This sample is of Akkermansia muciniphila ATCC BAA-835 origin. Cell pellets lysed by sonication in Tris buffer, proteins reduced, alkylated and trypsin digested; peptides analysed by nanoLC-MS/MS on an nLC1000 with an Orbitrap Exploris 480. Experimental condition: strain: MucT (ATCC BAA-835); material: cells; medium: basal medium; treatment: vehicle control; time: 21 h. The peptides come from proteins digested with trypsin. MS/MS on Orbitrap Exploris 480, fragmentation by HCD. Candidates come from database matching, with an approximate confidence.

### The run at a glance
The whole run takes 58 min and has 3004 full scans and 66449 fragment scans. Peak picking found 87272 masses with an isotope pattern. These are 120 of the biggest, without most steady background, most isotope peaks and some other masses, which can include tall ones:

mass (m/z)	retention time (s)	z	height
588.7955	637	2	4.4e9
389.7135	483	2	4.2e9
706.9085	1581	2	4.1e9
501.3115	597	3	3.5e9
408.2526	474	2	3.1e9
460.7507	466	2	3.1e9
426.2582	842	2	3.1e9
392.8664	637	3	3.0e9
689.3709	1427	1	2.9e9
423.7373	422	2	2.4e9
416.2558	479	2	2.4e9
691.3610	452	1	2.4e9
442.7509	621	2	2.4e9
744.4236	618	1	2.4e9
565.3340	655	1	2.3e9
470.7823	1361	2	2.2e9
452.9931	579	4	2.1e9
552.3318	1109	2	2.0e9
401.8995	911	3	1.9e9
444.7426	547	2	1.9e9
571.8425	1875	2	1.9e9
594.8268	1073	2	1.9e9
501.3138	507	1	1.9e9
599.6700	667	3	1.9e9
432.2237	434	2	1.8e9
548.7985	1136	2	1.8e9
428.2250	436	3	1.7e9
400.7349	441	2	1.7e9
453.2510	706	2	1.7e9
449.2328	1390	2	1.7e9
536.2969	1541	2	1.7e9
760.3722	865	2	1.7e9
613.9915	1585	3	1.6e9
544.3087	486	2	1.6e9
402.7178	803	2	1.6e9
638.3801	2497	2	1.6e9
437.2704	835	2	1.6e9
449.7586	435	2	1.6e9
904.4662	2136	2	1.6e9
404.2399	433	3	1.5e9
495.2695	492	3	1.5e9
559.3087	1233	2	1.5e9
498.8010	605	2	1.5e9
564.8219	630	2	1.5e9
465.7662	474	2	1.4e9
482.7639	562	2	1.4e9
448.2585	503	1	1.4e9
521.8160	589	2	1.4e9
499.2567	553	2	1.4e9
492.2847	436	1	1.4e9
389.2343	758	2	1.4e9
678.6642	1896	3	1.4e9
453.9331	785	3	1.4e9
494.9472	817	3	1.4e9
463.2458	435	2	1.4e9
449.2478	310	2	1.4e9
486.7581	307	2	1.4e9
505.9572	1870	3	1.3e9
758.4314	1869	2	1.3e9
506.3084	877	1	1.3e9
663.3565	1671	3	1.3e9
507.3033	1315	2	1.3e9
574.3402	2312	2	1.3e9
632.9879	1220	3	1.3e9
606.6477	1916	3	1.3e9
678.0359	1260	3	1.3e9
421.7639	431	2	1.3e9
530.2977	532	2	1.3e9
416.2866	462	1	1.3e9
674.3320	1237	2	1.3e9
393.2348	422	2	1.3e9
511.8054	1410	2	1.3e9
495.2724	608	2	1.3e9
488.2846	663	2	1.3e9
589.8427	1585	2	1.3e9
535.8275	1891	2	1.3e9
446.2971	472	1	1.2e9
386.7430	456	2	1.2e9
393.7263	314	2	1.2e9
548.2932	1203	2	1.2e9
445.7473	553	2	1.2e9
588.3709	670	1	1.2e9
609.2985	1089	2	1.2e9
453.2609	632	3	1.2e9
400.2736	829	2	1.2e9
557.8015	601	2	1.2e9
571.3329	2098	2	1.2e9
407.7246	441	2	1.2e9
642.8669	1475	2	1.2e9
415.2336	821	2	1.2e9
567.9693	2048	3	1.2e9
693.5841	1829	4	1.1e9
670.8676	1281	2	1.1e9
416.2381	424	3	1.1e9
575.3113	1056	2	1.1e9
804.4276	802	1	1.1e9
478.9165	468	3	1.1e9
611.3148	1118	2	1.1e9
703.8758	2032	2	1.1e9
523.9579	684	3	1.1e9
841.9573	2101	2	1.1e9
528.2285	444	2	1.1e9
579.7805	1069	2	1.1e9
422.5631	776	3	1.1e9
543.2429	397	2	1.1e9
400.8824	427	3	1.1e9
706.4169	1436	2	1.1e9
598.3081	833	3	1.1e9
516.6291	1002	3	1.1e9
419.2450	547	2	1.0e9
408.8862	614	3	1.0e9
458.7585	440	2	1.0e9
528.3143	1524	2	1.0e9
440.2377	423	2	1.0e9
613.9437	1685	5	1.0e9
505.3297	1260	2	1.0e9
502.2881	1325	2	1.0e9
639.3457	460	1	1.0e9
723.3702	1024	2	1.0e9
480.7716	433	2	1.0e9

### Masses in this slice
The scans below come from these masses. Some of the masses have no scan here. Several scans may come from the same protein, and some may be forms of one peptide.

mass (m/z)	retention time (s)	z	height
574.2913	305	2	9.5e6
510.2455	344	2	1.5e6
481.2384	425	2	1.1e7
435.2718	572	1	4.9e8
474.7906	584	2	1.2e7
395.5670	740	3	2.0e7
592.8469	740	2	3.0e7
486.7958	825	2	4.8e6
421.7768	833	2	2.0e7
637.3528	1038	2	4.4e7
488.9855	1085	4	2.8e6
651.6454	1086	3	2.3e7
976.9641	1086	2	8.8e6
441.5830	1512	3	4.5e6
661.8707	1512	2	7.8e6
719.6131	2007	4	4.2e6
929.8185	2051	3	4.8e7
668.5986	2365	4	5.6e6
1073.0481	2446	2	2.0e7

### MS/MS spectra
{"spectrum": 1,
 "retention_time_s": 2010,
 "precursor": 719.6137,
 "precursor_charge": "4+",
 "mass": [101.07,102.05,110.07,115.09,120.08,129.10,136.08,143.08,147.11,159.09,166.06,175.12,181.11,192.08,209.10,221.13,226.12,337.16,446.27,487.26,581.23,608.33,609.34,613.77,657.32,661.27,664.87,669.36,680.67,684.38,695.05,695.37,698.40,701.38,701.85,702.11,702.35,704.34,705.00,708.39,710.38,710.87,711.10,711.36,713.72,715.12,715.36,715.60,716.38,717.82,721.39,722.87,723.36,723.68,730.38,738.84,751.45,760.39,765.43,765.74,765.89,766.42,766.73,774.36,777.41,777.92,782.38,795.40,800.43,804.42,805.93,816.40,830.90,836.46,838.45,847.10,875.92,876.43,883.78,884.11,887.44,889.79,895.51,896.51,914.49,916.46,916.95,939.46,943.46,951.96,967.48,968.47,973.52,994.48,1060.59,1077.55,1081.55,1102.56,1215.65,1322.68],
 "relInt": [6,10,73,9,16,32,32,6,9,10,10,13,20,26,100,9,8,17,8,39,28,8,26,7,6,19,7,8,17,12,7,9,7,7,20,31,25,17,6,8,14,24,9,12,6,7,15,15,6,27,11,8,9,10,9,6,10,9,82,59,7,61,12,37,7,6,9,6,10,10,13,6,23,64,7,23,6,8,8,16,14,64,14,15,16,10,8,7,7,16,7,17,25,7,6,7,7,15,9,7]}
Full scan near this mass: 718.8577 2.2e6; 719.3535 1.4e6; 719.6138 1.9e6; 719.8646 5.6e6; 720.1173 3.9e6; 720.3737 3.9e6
Annotation:
- 175.12: y1
- 446.27: y4
- 609.34: y5
- 765.43: y7
- 836.46: y8
- 973.52: y9
- 487.26: y9 2+
- 1102.56: y10
- 1215.65: y11
- 608.33: y11 2+
- 664.87: y12 2+
- 695.05: y18 3+
- 765.74: y20 3+
- 847.10: y22 3+
- 889.79: y23 3+
- 701.85: y24 4+
- 209.10: b2
- 337.16: b3
- 581.23: b5
- 661.27: b11 2+
- 717.82: b12 2+
- 774.36: b13 2+
- 830.90: b14 2+
- 887.44: b15 2+
- 951.96: b16 2+
- 680.67: b17 3+
- 704.34: b18 3+
- 181.11: a2
- 715.12: prec-H2O 4+
- 715.36: prec-NH3 4+
- 101.07: Imm-Q
- 102.05: Imm-E
- 110.07: Imm-H
- 136.08: Imm-Y
- 702.11: y24 4+ isotope
Sequence: AHQEDPDRENELLLLEHAGVYTIGR, 0.99

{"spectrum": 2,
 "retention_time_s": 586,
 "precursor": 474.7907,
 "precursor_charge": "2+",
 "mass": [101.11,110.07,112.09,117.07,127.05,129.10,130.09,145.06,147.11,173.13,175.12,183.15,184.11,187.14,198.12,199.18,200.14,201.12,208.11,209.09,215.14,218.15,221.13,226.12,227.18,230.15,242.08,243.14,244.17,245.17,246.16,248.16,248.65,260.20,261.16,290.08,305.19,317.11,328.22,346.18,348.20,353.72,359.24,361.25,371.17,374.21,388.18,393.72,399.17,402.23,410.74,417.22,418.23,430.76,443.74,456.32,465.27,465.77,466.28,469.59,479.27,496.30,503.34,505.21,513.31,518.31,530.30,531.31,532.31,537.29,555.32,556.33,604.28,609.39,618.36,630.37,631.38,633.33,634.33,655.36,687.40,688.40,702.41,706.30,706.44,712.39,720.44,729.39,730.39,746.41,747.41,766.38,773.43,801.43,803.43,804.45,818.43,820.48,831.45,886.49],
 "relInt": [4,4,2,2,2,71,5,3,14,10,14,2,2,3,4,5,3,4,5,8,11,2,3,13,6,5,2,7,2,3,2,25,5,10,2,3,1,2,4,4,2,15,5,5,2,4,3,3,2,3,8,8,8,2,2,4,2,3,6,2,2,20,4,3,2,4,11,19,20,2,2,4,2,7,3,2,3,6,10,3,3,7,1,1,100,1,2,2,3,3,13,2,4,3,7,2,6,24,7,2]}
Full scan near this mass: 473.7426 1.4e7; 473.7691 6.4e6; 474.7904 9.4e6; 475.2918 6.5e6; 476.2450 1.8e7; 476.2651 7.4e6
Annotation:
- 175.12: y1
- 359.24: y3
- 496.30: y4
- 248.65: y4 2+
- 609.39: y5
- 305.19: y5 2+
- 706.44: y6
- 353.72: y6 2+
- 820.48: y7
- 410.74: y7 2+
- 243.14: b2
- 479.27: y4-NH3
- 402.23: y7-NH3 2+
- 226.12: b2-NH3
- 101.11: a1
- 466.28: prec-NH3 2+
- 110.07: Imm-H
- 112.09: Imm-R-NH3
Sequence: KNPLHALR, 0.99
Probably mixed in: GSDGVIAGNR, 2+, precursor 473.24. Ions: b2 145.06, b4 317.11, y3 346.18, y4 417.22, y5 530.30

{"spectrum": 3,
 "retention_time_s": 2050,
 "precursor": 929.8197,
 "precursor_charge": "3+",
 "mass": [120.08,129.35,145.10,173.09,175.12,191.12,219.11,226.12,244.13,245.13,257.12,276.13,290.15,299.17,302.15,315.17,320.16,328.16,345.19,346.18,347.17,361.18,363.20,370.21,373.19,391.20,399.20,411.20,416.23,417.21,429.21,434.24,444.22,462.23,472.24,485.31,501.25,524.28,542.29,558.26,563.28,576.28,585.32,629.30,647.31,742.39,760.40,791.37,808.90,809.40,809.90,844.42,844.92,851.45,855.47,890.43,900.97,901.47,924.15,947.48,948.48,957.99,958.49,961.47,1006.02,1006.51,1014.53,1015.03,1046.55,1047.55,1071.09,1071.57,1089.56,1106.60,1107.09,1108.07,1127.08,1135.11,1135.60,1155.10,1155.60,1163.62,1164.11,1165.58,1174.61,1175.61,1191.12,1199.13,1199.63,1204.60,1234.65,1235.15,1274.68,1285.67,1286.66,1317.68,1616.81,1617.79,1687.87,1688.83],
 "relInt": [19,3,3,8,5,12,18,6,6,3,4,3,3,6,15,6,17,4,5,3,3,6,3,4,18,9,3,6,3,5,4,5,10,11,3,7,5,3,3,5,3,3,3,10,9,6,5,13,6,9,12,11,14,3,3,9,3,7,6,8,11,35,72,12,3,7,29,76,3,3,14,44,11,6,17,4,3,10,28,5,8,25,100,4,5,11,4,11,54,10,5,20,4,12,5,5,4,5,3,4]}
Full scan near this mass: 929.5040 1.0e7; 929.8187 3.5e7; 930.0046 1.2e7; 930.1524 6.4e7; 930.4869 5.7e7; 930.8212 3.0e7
Annotation:
- 175.12: y1
- 361.18: y3
- 563.28: y5
- 791.37: y7
- 890.43: y8
- 961.47: y9
- 1089.56: y10
- 1204.60: y11
- 1317.68: y12
- 1616.81: y15
- 808.90: y15 2+
- 844.42: y16 2+
- 900.97: y17 2+
- 957.99: y19 2+
- 1014.53: y20 2+
- 1106.60: y22 2+
- 1135.11: y23 2+
- 1199.13: y25 2+
- 1234.65: y26 2+
- 219.11: b2
- 320.16: b3
- 391.20: b4
- 462.23: b5
- 576.28: b7
- 647.31: b8
- 760.40: b9
- 1163.62: b25 2+
- 1071.57: y10-H2O
- 1006.02: y20-NH3 2+
- 302.15: b3-H2O
- 373.19: b4-H2O
- 444.22: b5-H2O
- 501.25: b6-H2O
- 558.26: b7-H2O
- 629.30: b8-H2O
- 742.39: b9-H2O
- 855.47: b10-H2O
- 1047.55: b23-NH3 2+
- 1155.10: b25-NH3 2+
- 191.12: a2
- 363.20: a4
- 434.24: a5
- 924.15: prec-NH3 3+
- 145.10: int AT-CO
- 173.09: int AT
- 244.13: int DK
- 257.12: int AAGG
- 299.17: int GGAI
- 315.17: int DKA
- 328.16: int VNN
- 399.20: int AVNN
- 429.21: int VNNT
- 120.08: Imm-F
- 809.40: y15 2+ isotope
- 809.90: y15 2+ 2nd isotope
- 844.92: y16 2+ isotope
- 958.49: y19 2+ isotope
- 1006.51: y20-NH3 2+ isotope
- 1155.60: b25-NH3 2+ isotope
Sequence: FATAAGGAILGGIAGNQIDKAVNNTTGER, 0.99
Probably mixed in: AASLELVGAVPDSYPLQK, 2+, precursor 929.50. Ions: b5 472.24, y4 485.31, b6 585.32, y8 947.48, y9 1046.55, y11 1174.61

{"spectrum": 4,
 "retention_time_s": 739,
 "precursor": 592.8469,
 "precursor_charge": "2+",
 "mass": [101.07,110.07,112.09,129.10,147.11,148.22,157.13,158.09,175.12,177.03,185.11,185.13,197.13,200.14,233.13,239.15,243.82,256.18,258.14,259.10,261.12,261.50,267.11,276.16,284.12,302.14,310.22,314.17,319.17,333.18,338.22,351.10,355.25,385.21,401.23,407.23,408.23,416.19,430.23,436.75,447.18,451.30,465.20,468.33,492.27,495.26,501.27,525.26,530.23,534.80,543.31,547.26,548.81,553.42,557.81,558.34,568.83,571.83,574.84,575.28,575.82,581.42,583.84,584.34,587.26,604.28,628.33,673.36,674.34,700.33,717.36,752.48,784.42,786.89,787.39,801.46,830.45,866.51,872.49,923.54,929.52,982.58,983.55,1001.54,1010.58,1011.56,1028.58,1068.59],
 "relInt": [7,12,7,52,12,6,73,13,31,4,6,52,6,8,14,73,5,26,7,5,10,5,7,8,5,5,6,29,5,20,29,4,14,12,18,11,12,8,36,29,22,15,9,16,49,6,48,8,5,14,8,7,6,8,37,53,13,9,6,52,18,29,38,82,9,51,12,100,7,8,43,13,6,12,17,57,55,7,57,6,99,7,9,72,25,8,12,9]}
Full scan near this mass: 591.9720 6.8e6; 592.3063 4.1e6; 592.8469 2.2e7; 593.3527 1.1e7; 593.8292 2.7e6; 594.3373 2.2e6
Annotation:
- 175.12: y1
- 319.17: y3
- 547.26: y5
- 604.28: y6
- 717.36: y7
- 830.45: y8
- 929.52: y9
- 543.31: y10 2+
- 256.18: b2
- 355.25: b3
- 468.33: b4
- 581.42: b5
- 752.48: b7
- 866.51: b8
- 923.54: b9
- 1010.58: b10
- 158.09: y1-NH3
- 302.14: y3-NH3
- 416.19: y4-NH3
- 530.23: y5-NH3
- 587.26: y6-NH3
- 700.33: y7-NH3
- 1068.59: y10-NH3
- 534.80: y10-NH3 2+
- 239.15: b2-NH3
- 338.22: b3-NH3
- 451.30: b4-NH3
- 553.42: a5
- 982.58: a10
- 583.84: prec-H2O 2+
- 584.34: prec-NH3 2+
- 259.10: int NGS
- 112.09: Imm-R-NH3
Sequence: VRVIIGNNGSR, 0.99
Probably mixed in: AIEAKDGAALRA, 2+, precursor 593.33. Ions: b2 185.13, b3 314.17, b4 385.21, y6 558.34, b6 628.33, y7 673.36, y8 801.46, y9 872.49, y10 1001.54

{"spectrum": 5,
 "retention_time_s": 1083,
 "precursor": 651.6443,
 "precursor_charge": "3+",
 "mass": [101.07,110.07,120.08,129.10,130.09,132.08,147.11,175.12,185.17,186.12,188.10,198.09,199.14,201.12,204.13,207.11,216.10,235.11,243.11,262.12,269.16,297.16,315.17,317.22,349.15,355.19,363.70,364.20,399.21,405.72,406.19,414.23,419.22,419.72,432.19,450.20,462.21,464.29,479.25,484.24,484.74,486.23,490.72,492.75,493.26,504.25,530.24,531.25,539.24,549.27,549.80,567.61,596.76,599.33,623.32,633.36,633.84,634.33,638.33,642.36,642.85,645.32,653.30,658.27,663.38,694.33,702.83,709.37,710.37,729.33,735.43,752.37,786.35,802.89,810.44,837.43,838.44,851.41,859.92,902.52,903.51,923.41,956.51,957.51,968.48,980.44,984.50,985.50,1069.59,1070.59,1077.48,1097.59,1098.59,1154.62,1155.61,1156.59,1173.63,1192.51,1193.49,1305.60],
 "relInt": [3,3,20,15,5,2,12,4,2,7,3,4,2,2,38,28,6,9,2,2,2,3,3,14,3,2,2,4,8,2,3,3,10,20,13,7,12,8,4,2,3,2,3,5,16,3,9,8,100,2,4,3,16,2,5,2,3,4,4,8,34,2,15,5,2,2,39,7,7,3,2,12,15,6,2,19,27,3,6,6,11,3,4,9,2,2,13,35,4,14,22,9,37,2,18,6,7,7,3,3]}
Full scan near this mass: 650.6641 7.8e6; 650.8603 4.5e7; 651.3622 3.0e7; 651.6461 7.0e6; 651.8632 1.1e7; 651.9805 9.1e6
Annotation:
- 175.12: y1
- 729.33: y7
- 786.35: y8
- 923.41: y9
- 462.21: y9 2+
- 980.44: y10
- 490.72: y10 2+
- 1077.48: y11
- 539.24: y11 2+
- 1192.51: y12
- 596.76: y12 2+
- 1305.60: y13
- 653.30: y13 2+
- 702.83: y14 2+
- 752.37: y15 2+
- 802.89: y16 2+
- 859.92: y17 2+
- 235.11: b2
- 349.15: b3
- 450.20: b4
- 549.27: b5
- 530.24: y11-H2O 2+
- 694.33: y14-NH3 2+
- 851.41: y17-NH3 2+
- 432.19: b4-H2O
- 531.25: b5-H2O
- 207.11: a2
- 188.10: int NT-CO
- 198.09: int NT-H2O
- 199.14: int VV
- 201.12: int TV
- 216.10: int NT
- 262.12: int FN
- 297.16: int NTV-H2O
- 315.17: int NTV
- 414.23: int NTVV
- 110.07: Imm-H
- 120.08: Imm-F
Sequence: SFNTVVIDPGHGGHDSGTR, 0.99
Probably mixed in: NQRPAAAQFLGK, 2+, precursor 650.86. Ions: y1 147.11, y2 204.13, b2 243.11, y3 317.22, b3 399.21, y4 464.29, b6 638.33, y6 663.38, b7 709.37, b8 837.43, y9 902.52, b9 984.50, b10 1097.59

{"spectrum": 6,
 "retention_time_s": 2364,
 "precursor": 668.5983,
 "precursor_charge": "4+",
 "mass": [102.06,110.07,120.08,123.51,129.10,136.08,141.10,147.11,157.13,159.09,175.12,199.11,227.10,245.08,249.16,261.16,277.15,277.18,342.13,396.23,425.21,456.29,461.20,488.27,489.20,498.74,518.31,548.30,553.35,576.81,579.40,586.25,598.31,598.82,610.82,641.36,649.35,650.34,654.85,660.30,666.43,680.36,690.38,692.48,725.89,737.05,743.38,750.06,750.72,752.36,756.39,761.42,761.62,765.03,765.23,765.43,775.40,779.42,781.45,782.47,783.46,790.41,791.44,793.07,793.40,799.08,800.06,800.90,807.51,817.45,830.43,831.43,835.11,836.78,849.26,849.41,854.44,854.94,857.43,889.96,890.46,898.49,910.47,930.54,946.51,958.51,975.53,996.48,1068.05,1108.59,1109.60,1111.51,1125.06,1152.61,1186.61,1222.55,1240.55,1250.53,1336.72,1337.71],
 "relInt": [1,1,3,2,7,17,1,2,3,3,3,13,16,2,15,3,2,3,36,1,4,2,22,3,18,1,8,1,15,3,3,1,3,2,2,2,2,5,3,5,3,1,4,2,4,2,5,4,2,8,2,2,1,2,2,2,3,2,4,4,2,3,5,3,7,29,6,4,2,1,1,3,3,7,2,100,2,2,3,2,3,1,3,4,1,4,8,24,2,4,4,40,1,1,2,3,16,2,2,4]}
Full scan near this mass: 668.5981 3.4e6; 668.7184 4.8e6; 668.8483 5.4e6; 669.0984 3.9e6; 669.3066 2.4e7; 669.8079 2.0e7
Annotation:
- 147.11: y1
- 261.16: y2
- 548.30: y9 2+
- 1152.61: y10
- 576.81: y10 2+
- 650.34: y11 2+
- 743.38: y12 2+
- 800.90: y13 2+
- 737.05: y18 3+
- 775.40: y19 3+
- 799.08: y20 3+
- 836.78: y21 3+
- 277.15: b2
- 958.51: b8
- 1186.61: b10
- 857.43: b14 2+
- 129.10: y1-H2O
- 249.16: a2
- 102.06: Imm-E
- 110.07: Imm-H
- 120.08: Imm-F
- 136.08: Imm-Y
- 159.09: Imm-W
Sequence: YLADRLPELDWFGHGIREIENK, 0.99

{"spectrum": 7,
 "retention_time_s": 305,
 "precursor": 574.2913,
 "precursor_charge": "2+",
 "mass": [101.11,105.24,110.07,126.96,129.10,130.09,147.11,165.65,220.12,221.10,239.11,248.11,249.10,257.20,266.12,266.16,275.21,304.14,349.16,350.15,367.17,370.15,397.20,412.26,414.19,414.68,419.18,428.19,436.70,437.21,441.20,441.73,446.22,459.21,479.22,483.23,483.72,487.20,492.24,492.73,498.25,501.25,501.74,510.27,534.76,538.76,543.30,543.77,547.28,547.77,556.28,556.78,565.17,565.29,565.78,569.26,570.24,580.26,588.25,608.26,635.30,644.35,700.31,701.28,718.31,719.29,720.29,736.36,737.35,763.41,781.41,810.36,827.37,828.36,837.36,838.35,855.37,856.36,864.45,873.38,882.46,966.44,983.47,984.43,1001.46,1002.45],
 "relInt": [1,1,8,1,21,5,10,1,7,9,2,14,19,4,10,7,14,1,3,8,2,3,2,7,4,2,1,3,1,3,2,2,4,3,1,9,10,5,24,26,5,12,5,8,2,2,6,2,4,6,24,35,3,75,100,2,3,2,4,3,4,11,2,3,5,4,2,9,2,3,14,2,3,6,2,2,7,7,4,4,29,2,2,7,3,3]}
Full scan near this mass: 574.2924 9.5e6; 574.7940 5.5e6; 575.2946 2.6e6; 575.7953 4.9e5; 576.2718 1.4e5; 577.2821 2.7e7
Annotation:
- 147.11: y1
- 275.21: y2
- 412.26: y3
- 543.30: y4
- 644.35: y5
- 781.41: y6
- 882.46: y7
- 441.73: y7 2+
- 510.27: y8 2+
- 266.12: b2
- 367.17: b3
- 873.38: b7
- 1001.46: b8
- 501.25: b8 2+
- 129.10: y1-H2O
- 130.09: y1-NH3
- 257.20: y2-H2O
- 763.41: y6-H2O
- 864.45: y7-H2O
- 248.11: b2-H2O
- 249.10: b2-NH3
- 349.16: b3-H2O
- 350.15: b3-NH3
- 487.20: b4-NH3
- 588.25: b5-NH3
- 718.31: b6-H2O
- 719.29: b6-NH3
- 855.37: b7-H2O
- 856.36: b7-NH3
- 428.19: b7-H2O 2+
- 983.47: b8-H2O
- 984.43: b8-NH3
- 492.24: b8-H2O 2+
- 492.73: b8-NH3 2+
- 565.29: prec-H2O 2+
- 565.78: prec-NH3 2+
- 221.10: int HT-H2O
- 239.11: int HT
- 266.16: int HK
- 370.15: int HTM
- 397.20: int MHK
- 498.25: int TMHK
- 101.11: Imm-K
- 110.07: Imm-H
Sequence: QHTHTMHKK, 0.99

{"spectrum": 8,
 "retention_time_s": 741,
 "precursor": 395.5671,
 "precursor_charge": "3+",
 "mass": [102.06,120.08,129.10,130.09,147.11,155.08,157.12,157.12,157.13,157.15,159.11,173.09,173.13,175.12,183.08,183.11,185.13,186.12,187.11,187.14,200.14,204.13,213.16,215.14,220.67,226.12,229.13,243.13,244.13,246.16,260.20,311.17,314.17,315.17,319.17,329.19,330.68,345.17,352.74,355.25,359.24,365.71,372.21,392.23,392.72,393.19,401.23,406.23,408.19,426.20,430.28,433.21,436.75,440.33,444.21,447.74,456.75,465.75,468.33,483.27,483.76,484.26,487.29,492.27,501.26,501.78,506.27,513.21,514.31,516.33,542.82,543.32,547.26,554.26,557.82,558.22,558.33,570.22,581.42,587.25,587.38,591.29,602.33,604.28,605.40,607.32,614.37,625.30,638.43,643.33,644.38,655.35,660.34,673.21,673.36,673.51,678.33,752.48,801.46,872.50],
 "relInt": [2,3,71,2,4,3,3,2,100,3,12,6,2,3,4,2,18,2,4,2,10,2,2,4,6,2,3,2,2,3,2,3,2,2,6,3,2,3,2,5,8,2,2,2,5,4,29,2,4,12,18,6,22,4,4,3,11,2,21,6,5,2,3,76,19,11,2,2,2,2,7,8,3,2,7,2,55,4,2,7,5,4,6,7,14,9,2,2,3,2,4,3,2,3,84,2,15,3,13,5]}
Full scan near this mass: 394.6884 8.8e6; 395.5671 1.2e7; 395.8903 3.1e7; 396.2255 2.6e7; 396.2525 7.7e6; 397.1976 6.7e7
Same neutral mass as scan 4, in a different charge state and at about the same time. Shared peaks include that scan's b4, b5, b7, y1, y3, y5, y6 and y10 2+.
Annotation:
- 175.12: y1
- 319.17: y3
- 433.21: y4
- 547.26: y5
- 604.28: y6
- 543.32: y10 2+
- 355.25: b3
- 468.33: b4
- 581.42: b5
- 638.43: b6
- 752.48: b7
- 587.25: y6-NH3
- 456.75: y9-NH3 2+
- 120.08: b2-NH3 2+
- 440.33: a4
Sequence: VRVIIGNNGSR, 0.90

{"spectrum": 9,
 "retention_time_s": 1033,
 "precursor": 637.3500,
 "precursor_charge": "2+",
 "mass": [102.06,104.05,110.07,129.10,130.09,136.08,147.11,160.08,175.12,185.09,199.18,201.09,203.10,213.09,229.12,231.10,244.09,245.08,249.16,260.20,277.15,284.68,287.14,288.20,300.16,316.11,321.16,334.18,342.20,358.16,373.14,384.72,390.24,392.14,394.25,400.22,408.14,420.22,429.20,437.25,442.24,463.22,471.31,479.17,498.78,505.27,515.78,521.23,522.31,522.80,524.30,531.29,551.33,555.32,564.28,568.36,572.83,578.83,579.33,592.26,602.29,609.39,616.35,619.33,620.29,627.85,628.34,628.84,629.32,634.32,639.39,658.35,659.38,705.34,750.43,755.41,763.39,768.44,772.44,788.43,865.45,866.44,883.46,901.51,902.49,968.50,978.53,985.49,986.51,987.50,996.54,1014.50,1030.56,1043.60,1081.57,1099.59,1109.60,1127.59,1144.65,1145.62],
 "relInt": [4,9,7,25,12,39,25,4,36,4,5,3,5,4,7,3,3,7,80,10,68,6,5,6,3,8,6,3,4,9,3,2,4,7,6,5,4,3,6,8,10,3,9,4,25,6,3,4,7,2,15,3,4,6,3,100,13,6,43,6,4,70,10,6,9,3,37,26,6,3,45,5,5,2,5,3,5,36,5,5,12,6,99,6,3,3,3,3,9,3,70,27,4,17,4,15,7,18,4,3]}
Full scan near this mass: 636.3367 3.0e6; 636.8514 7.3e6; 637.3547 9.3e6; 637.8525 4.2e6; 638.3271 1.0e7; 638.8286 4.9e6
Annotation:
- 147.11: y1
- 260.20: y2
- 616.35: y6
- 1043.60: y10
- 522.31: y10 2+
- 1144.65: y11
- 572.83: y11 2+
- 231.10: b2
- 658.35: b6
- 755.41: b7
- 883.46: b9
- 442.24: b9 2+
- 1014.50: b10
- 1127.59: b11
- 129.10: y1-H2O
- 130.09: y1-NH3
- 213.09: b2-H2O
- 865.45: b9-H2O
- 866.44: b9-NH3
- 102.06: a1
- 203.10: a2
- 986.51: a10
- 1099.59: a11
- 628.34: prec-H2O 2+
- 628.84: prec-NH3 2+
- 104.05: Imm-M
Sequence: ETGTIRPGAMLK, 0.95
Probably mixed in: YLIDEAPPAKR, 2+, precursor 636.85. Ions: y1 175.12, b2 277.15, b3 390.24, y4 471.31, b4 505.27, y5 568.36, y6 639.39, b6 705.34, y7 768.44, y9 996.54

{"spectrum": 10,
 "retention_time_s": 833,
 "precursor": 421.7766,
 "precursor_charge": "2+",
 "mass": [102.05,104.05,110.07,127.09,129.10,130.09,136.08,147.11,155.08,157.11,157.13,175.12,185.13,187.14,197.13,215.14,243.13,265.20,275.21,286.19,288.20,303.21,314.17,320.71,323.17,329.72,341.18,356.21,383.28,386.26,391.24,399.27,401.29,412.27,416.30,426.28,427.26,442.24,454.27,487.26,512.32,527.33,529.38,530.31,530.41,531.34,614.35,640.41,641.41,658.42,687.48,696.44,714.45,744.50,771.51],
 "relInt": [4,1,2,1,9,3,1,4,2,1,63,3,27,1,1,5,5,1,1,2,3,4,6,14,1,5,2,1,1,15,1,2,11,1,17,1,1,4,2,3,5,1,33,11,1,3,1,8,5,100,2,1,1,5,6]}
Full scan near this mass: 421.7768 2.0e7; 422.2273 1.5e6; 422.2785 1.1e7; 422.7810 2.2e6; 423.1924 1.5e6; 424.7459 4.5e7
Annotation:
- 147.11: y1
- 303.21: y2
- 416.30: y3
- 529.38: y4
- 265.20: y4 2+
- 658.42: y5
- 329.72: y5 2+
- 771.51: y6
- 386.26: y6 2+
- 185.13: b2
- 314.17: b3
- 696.44: b6
- 129.10: y1-H2O
- 130.09: y1-NH3
- 286.19: y2-NH3
- 399.27: y3-NH3
- 640.41: y5-H2O
- 320.71: y5-H2O 2+
- 157.13: a2
- 215.14: int LE-CO
- 243.13: int LE
- 383.28: int IIR
- 512.32: int EIIR
- 102.05: Imm-E
Sequence: ALEIIRK, 0.95; ALELLRK, 0.05
These differ only by I and L, which have the same mass.

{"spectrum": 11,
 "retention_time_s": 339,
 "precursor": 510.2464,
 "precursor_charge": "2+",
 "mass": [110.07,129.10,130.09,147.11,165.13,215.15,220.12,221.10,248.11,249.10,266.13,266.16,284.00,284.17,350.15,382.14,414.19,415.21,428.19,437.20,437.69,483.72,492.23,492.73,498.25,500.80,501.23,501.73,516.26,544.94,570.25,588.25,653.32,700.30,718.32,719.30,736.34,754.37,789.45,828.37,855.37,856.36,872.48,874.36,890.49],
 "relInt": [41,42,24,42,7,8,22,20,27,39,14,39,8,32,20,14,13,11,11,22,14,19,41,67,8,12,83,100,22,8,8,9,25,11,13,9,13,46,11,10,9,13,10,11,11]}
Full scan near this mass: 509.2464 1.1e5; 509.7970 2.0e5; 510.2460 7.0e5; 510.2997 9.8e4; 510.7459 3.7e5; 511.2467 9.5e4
Relative to scan 7, this peptide measures about 128.09 Da lighter. Recurring here: scan 7's b2 and y1. Moved by the same mass: that scan's y3 to 284.17 (y2 here), y4 to 415.21 (y3 here), y5 to 516.26 (y4 here), y6 to 653.32 (y5 here), y7 to 754.37 (y6 here).
Annotation:
- 147.11: y1
- 284.17: y2
- 415.21: y3
- 516.26: y4
- 653.32: y5
- 754.37: y6
- 266.13: b2
- 129.10: y1-H2O
- 130.09: y1-NH3
- 266.16: y2-H2O
- 498.25: y4-H2O
- 248.11: b2-H2O
- 249.10: b2-NH3
- 350.15: b3-NH3
- 588.25: b5-NH3
- 719.30: b6-NH3
- 855.37: b7-H2O
- 428.19: b7-H2O 2+
- 501.73: prec-NH3 2+
- 110.07: Imm-H
Sequence: QHTHTMHK, 0.99

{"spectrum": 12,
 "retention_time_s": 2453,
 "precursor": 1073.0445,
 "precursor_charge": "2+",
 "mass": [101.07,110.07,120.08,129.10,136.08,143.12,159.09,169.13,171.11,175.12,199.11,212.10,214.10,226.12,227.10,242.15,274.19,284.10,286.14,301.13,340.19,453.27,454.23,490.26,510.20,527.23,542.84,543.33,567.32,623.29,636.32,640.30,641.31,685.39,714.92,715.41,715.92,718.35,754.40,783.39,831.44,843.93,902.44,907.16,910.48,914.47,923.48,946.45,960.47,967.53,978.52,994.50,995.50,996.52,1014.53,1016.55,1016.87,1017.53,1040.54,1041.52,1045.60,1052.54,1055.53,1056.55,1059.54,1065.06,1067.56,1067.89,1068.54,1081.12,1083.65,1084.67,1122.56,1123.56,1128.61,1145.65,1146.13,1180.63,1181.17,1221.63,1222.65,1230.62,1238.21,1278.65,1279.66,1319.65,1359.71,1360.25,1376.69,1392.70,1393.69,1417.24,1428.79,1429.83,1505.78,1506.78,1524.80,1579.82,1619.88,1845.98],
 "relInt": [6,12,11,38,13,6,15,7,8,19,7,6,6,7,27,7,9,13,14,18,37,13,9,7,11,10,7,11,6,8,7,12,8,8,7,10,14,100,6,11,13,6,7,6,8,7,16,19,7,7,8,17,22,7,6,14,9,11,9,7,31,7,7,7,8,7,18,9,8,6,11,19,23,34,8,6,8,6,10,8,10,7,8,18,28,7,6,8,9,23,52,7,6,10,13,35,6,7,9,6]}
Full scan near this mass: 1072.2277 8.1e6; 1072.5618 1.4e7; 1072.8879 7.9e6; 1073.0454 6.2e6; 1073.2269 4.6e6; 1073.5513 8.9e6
Annotation:
- 175.12: y1
- 274.19: y2
- 490.26: y4
- 718.35: y6
- 831.44: y7
- 994.50: y8
- 1122.56: y9
- 1221.63: y10
- 1278.65: y11
- 1392.70: y12
- 1505.78: y13
- 301.13: b2
- 527.23: b4
- 640.30: b5
- 1524.80: b13
- 914.47: y16-NH3 2+
- 284.10: b2-NH3
- 510.20: b4-NH3
- 623.29: b5-NH3
- 1506.78: b13-H2O
- 340.19: int PEI
- 453.27: int PEII
- 454.23: int NPEI
- 567.32: int PEIIN
- 101.07: Imm-Q
- 136.08: Imm-Y
- 159.09: Imm-W
- 1279.66: y11 isotope
Sequence: WNPEIINGVQYIPMSEVR, 0.99

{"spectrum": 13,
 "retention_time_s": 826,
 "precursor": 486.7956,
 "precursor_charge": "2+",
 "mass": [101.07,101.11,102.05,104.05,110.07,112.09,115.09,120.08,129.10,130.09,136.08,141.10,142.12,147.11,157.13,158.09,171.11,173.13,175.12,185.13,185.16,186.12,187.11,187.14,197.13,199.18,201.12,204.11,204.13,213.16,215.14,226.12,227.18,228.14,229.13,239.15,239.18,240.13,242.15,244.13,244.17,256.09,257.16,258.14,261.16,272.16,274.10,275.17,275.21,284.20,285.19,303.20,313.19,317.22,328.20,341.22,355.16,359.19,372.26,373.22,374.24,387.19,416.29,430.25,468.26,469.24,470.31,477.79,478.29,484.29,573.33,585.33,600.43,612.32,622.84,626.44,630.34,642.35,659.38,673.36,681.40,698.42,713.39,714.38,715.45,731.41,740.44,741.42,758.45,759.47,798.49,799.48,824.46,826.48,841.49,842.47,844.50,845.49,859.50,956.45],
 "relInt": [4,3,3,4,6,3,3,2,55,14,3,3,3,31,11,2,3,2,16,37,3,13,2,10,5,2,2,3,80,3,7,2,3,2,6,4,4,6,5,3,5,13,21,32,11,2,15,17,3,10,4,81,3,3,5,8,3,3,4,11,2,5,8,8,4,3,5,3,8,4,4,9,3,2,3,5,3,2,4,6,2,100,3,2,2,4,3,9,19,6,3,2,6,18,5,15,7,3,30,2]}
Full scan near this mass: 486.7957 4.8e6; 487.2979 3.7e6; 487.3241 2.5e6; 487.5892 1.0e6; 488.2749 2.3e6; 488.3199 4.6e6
Annotation:
- 147.11: y1
- 275.17: y2
- 659.38: y5
- 758.45: y6
- 859.50: y7
- 430.25: y7 2+
- 215.14: b2
- 470.31: b4
- 698.42: b6
- 826.48: b7
- 129.10: y1-H2O
- 130.09: y1-NH3
- 257.16: y2-H2O
- 258.14: y2-NH3
- 642.35: y5-NH3
- 740.44: y6-H2O
- 741.42: y6-NH3
- 841.49: y7-H2O
- 842.47: y7-NH3
- 197.13: b2-H2O
- 681.40: b6-NH3
- 187.14: a2
- 798.49: a7
- 477.79: prec-H2O 2+
- 478.29: prec-NH3 2+
- 484.29: int VRLD
- 101.07: Imm-Q
- 101.11: Imm-K
- 112.09: Imm-R-NH3
Sequence: ITVRLDQK, 0.99

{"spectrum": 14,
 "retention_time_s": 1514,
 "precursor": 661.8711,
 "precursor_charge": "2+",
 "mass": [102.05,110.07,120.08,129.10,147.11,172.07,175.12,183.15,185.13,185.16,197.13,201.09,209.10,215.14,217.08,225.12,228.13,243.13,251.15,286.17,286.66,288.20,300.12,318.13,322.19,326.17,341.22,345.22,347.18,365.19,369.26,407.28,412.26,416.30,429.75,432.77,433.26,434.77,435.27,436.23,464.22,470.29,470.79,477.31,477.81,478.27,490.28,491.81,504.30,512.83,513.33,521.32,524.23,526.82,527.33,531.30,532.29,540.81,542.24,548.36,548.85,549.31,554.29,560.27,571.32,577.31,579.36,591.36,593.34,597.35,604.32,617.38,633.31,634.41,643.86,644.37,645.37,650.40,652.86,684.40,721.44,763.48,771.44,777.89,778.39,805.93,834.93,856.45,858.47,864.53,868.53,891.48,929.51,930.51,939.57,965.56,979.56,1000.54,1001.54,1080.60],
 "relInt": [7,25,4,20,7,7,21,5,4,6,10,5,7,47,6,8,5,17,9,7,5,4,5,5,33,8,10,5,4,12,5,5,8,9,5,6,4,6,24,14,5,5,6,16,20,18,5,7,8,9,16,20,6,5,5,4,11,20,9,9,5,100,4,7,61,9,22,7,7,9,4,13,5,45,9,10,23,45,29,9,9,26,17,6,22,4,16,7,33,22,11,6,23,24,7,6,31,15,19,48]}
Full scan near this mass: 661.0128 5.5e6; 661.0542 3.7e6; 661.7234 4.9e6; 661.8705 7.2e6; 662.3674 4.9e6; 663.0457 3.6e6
Annotation:
- 175.12: y1
- 288.20: y2
- 416.30: y3
- 579.36: y4
- 650.40: y5
- 763.48: y6
- 864.53: y7
- 432.77: y7 2+
- 979.56: y8
- 490.28: y8 2+
- 1080.60: y9
- 540.81: y9 2+
- 597.35: y10 2+
- 243.13: b2
- 532.29: y9-NH3 2+
- 225.12: b2-H2O
- 326.17: b3-H2O
- 542.24: b5-H2O
- 102.05: a1
- 215.14: a2
- 652.86: prec-H2O 2+
- 300.12: int TDT-H2O
- 318.13: int TDT
Sequence: ELTDTLAYKIR, 0.99
Probably mixed in: IVRIKEEIAASSLPEAVR, 3+, precursor 661.05. Ions: y3 345.22, b3 369.26, y5 571.32, y6 684.40, y7 771.44, y8 858.47, b7 868.53, y9 929.51, y10 1000.54

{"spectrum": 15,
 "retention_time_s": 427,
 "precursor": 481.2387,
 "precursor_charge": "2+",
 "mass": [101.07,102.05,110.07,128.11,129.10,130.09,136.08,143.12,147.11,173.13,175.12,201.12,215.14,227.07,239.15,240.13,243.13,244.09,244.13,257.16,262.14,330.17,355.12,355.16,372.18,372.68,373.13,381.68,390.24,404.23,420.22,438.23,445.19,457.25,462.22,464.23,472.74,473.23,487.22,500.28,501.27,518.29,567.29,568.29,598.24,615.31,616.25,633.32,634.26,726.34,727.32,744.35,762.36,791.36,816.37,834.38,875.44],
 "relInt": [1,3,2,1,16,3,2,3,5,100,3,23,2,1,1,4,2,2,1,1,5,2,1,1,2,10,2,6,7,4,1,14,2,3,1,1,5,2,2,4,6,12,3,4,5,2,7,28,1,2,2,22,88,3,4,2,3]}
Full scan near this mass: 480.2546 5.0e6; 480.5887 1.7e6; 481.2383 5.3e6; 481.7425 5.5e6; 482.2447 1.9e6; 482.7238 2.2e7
Annotation:
- 175.12: y1
- 462.22: y4
- 791.36: y7
- 330.17: y6-H2O 2+
- 143.12: a2
- 257.16: a3
- 102.05: Imm-E
Sequence: AVNNTTGER, 0.90

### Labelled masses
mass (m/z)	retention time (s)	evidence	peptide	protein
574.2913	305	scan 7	QHTHTMHKK	Fucosyltransferase C-terminal domain-containing protein (B2UQ63)
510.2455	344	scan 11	QHTHTMHK	Fucosyltransferase C-terminal domain-containing protein (B2UQ63)
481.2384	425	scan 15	AVNNTTGER	17 kDa surface antigen (B2URP9)
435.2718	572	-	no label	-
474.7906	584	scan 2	KNPLHALR	Fucosyltransferase C-terminal domain-containing protein (B2UQ63)
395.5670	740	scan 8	VRVIIGNNGSR	17 kDa surface antigen (B2URP9)
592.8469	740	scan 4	VRVIIGNNGSR	17 kDa surface antigen (B2URP9)
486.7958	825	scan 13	ITVRLDQK	17 kDa surface antigen (B2URP9)
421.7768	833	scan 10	ALEIIRK	Fucosyltransferase C-terminal domain-containing protein (B2UQ63)
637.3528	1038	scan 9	ETGTIRPGAMLK	Fucosyltransferase C-terminal domain-containing protein (B2UQ63)
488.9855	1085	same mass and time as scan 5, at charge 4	SFNTVVIDPGHGGHDSGTR	iA-lipB
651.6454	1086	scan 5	SFNTVVIDPGHGGHDSGTR	iA-lipB
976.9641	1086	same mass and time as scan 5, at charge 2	SFNTVVIDPGHGGHDSGTR	iA-lipB
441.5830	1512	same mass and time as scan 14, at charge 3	ELTDTLAYKIR	Fucosyltransferase C-terminal domain-containing protein (B2UQ63)
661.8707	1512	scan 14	ELTDTLAYKIR	Fucosyltransferase C-terminal domain-containing protein (B2UQ63)
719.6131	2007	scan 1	AHQEDPDRENELLLLEHAGVYTIGR	iA-lipB
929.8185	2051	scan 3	FATAAGGAILGGIAGNQIDKAVNNTTGER	17 kDa surface antigen (B2URP9)
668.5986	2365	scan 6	YLADRLPELDWFGHGIREIENK	Fucosyltransferase C-terminal domain-containing protein (B2UQ63)
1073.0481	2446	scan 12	WNPEIINGVQYIPMSEVR	iA-lipB

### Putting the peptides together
- Scans 1, 5 and 12: 3 peptides of Octanoyltransferase (iA-lipB, D2N2H0). These scans cover residues 80-97, 177-195 and 428-452 of its 615 residues.
- Scans 2, 6, 7, 9, 10, 11 and 14: 7 peptides of Fucosyltransferase C-terminal domain-containing protein (Amuc_0762, B2UQ63). These scans cover residues 150-158, 165-186, 250-256, 296-307 and 314-332 of its 343 residues.
- Scans 3, 4, 8, 13 and 15: 4 peptides of 17 kDa surface antigen (Amuc_1310, B2URP9). These scans cover residues 84-120 and 145-155 of its 159 residues.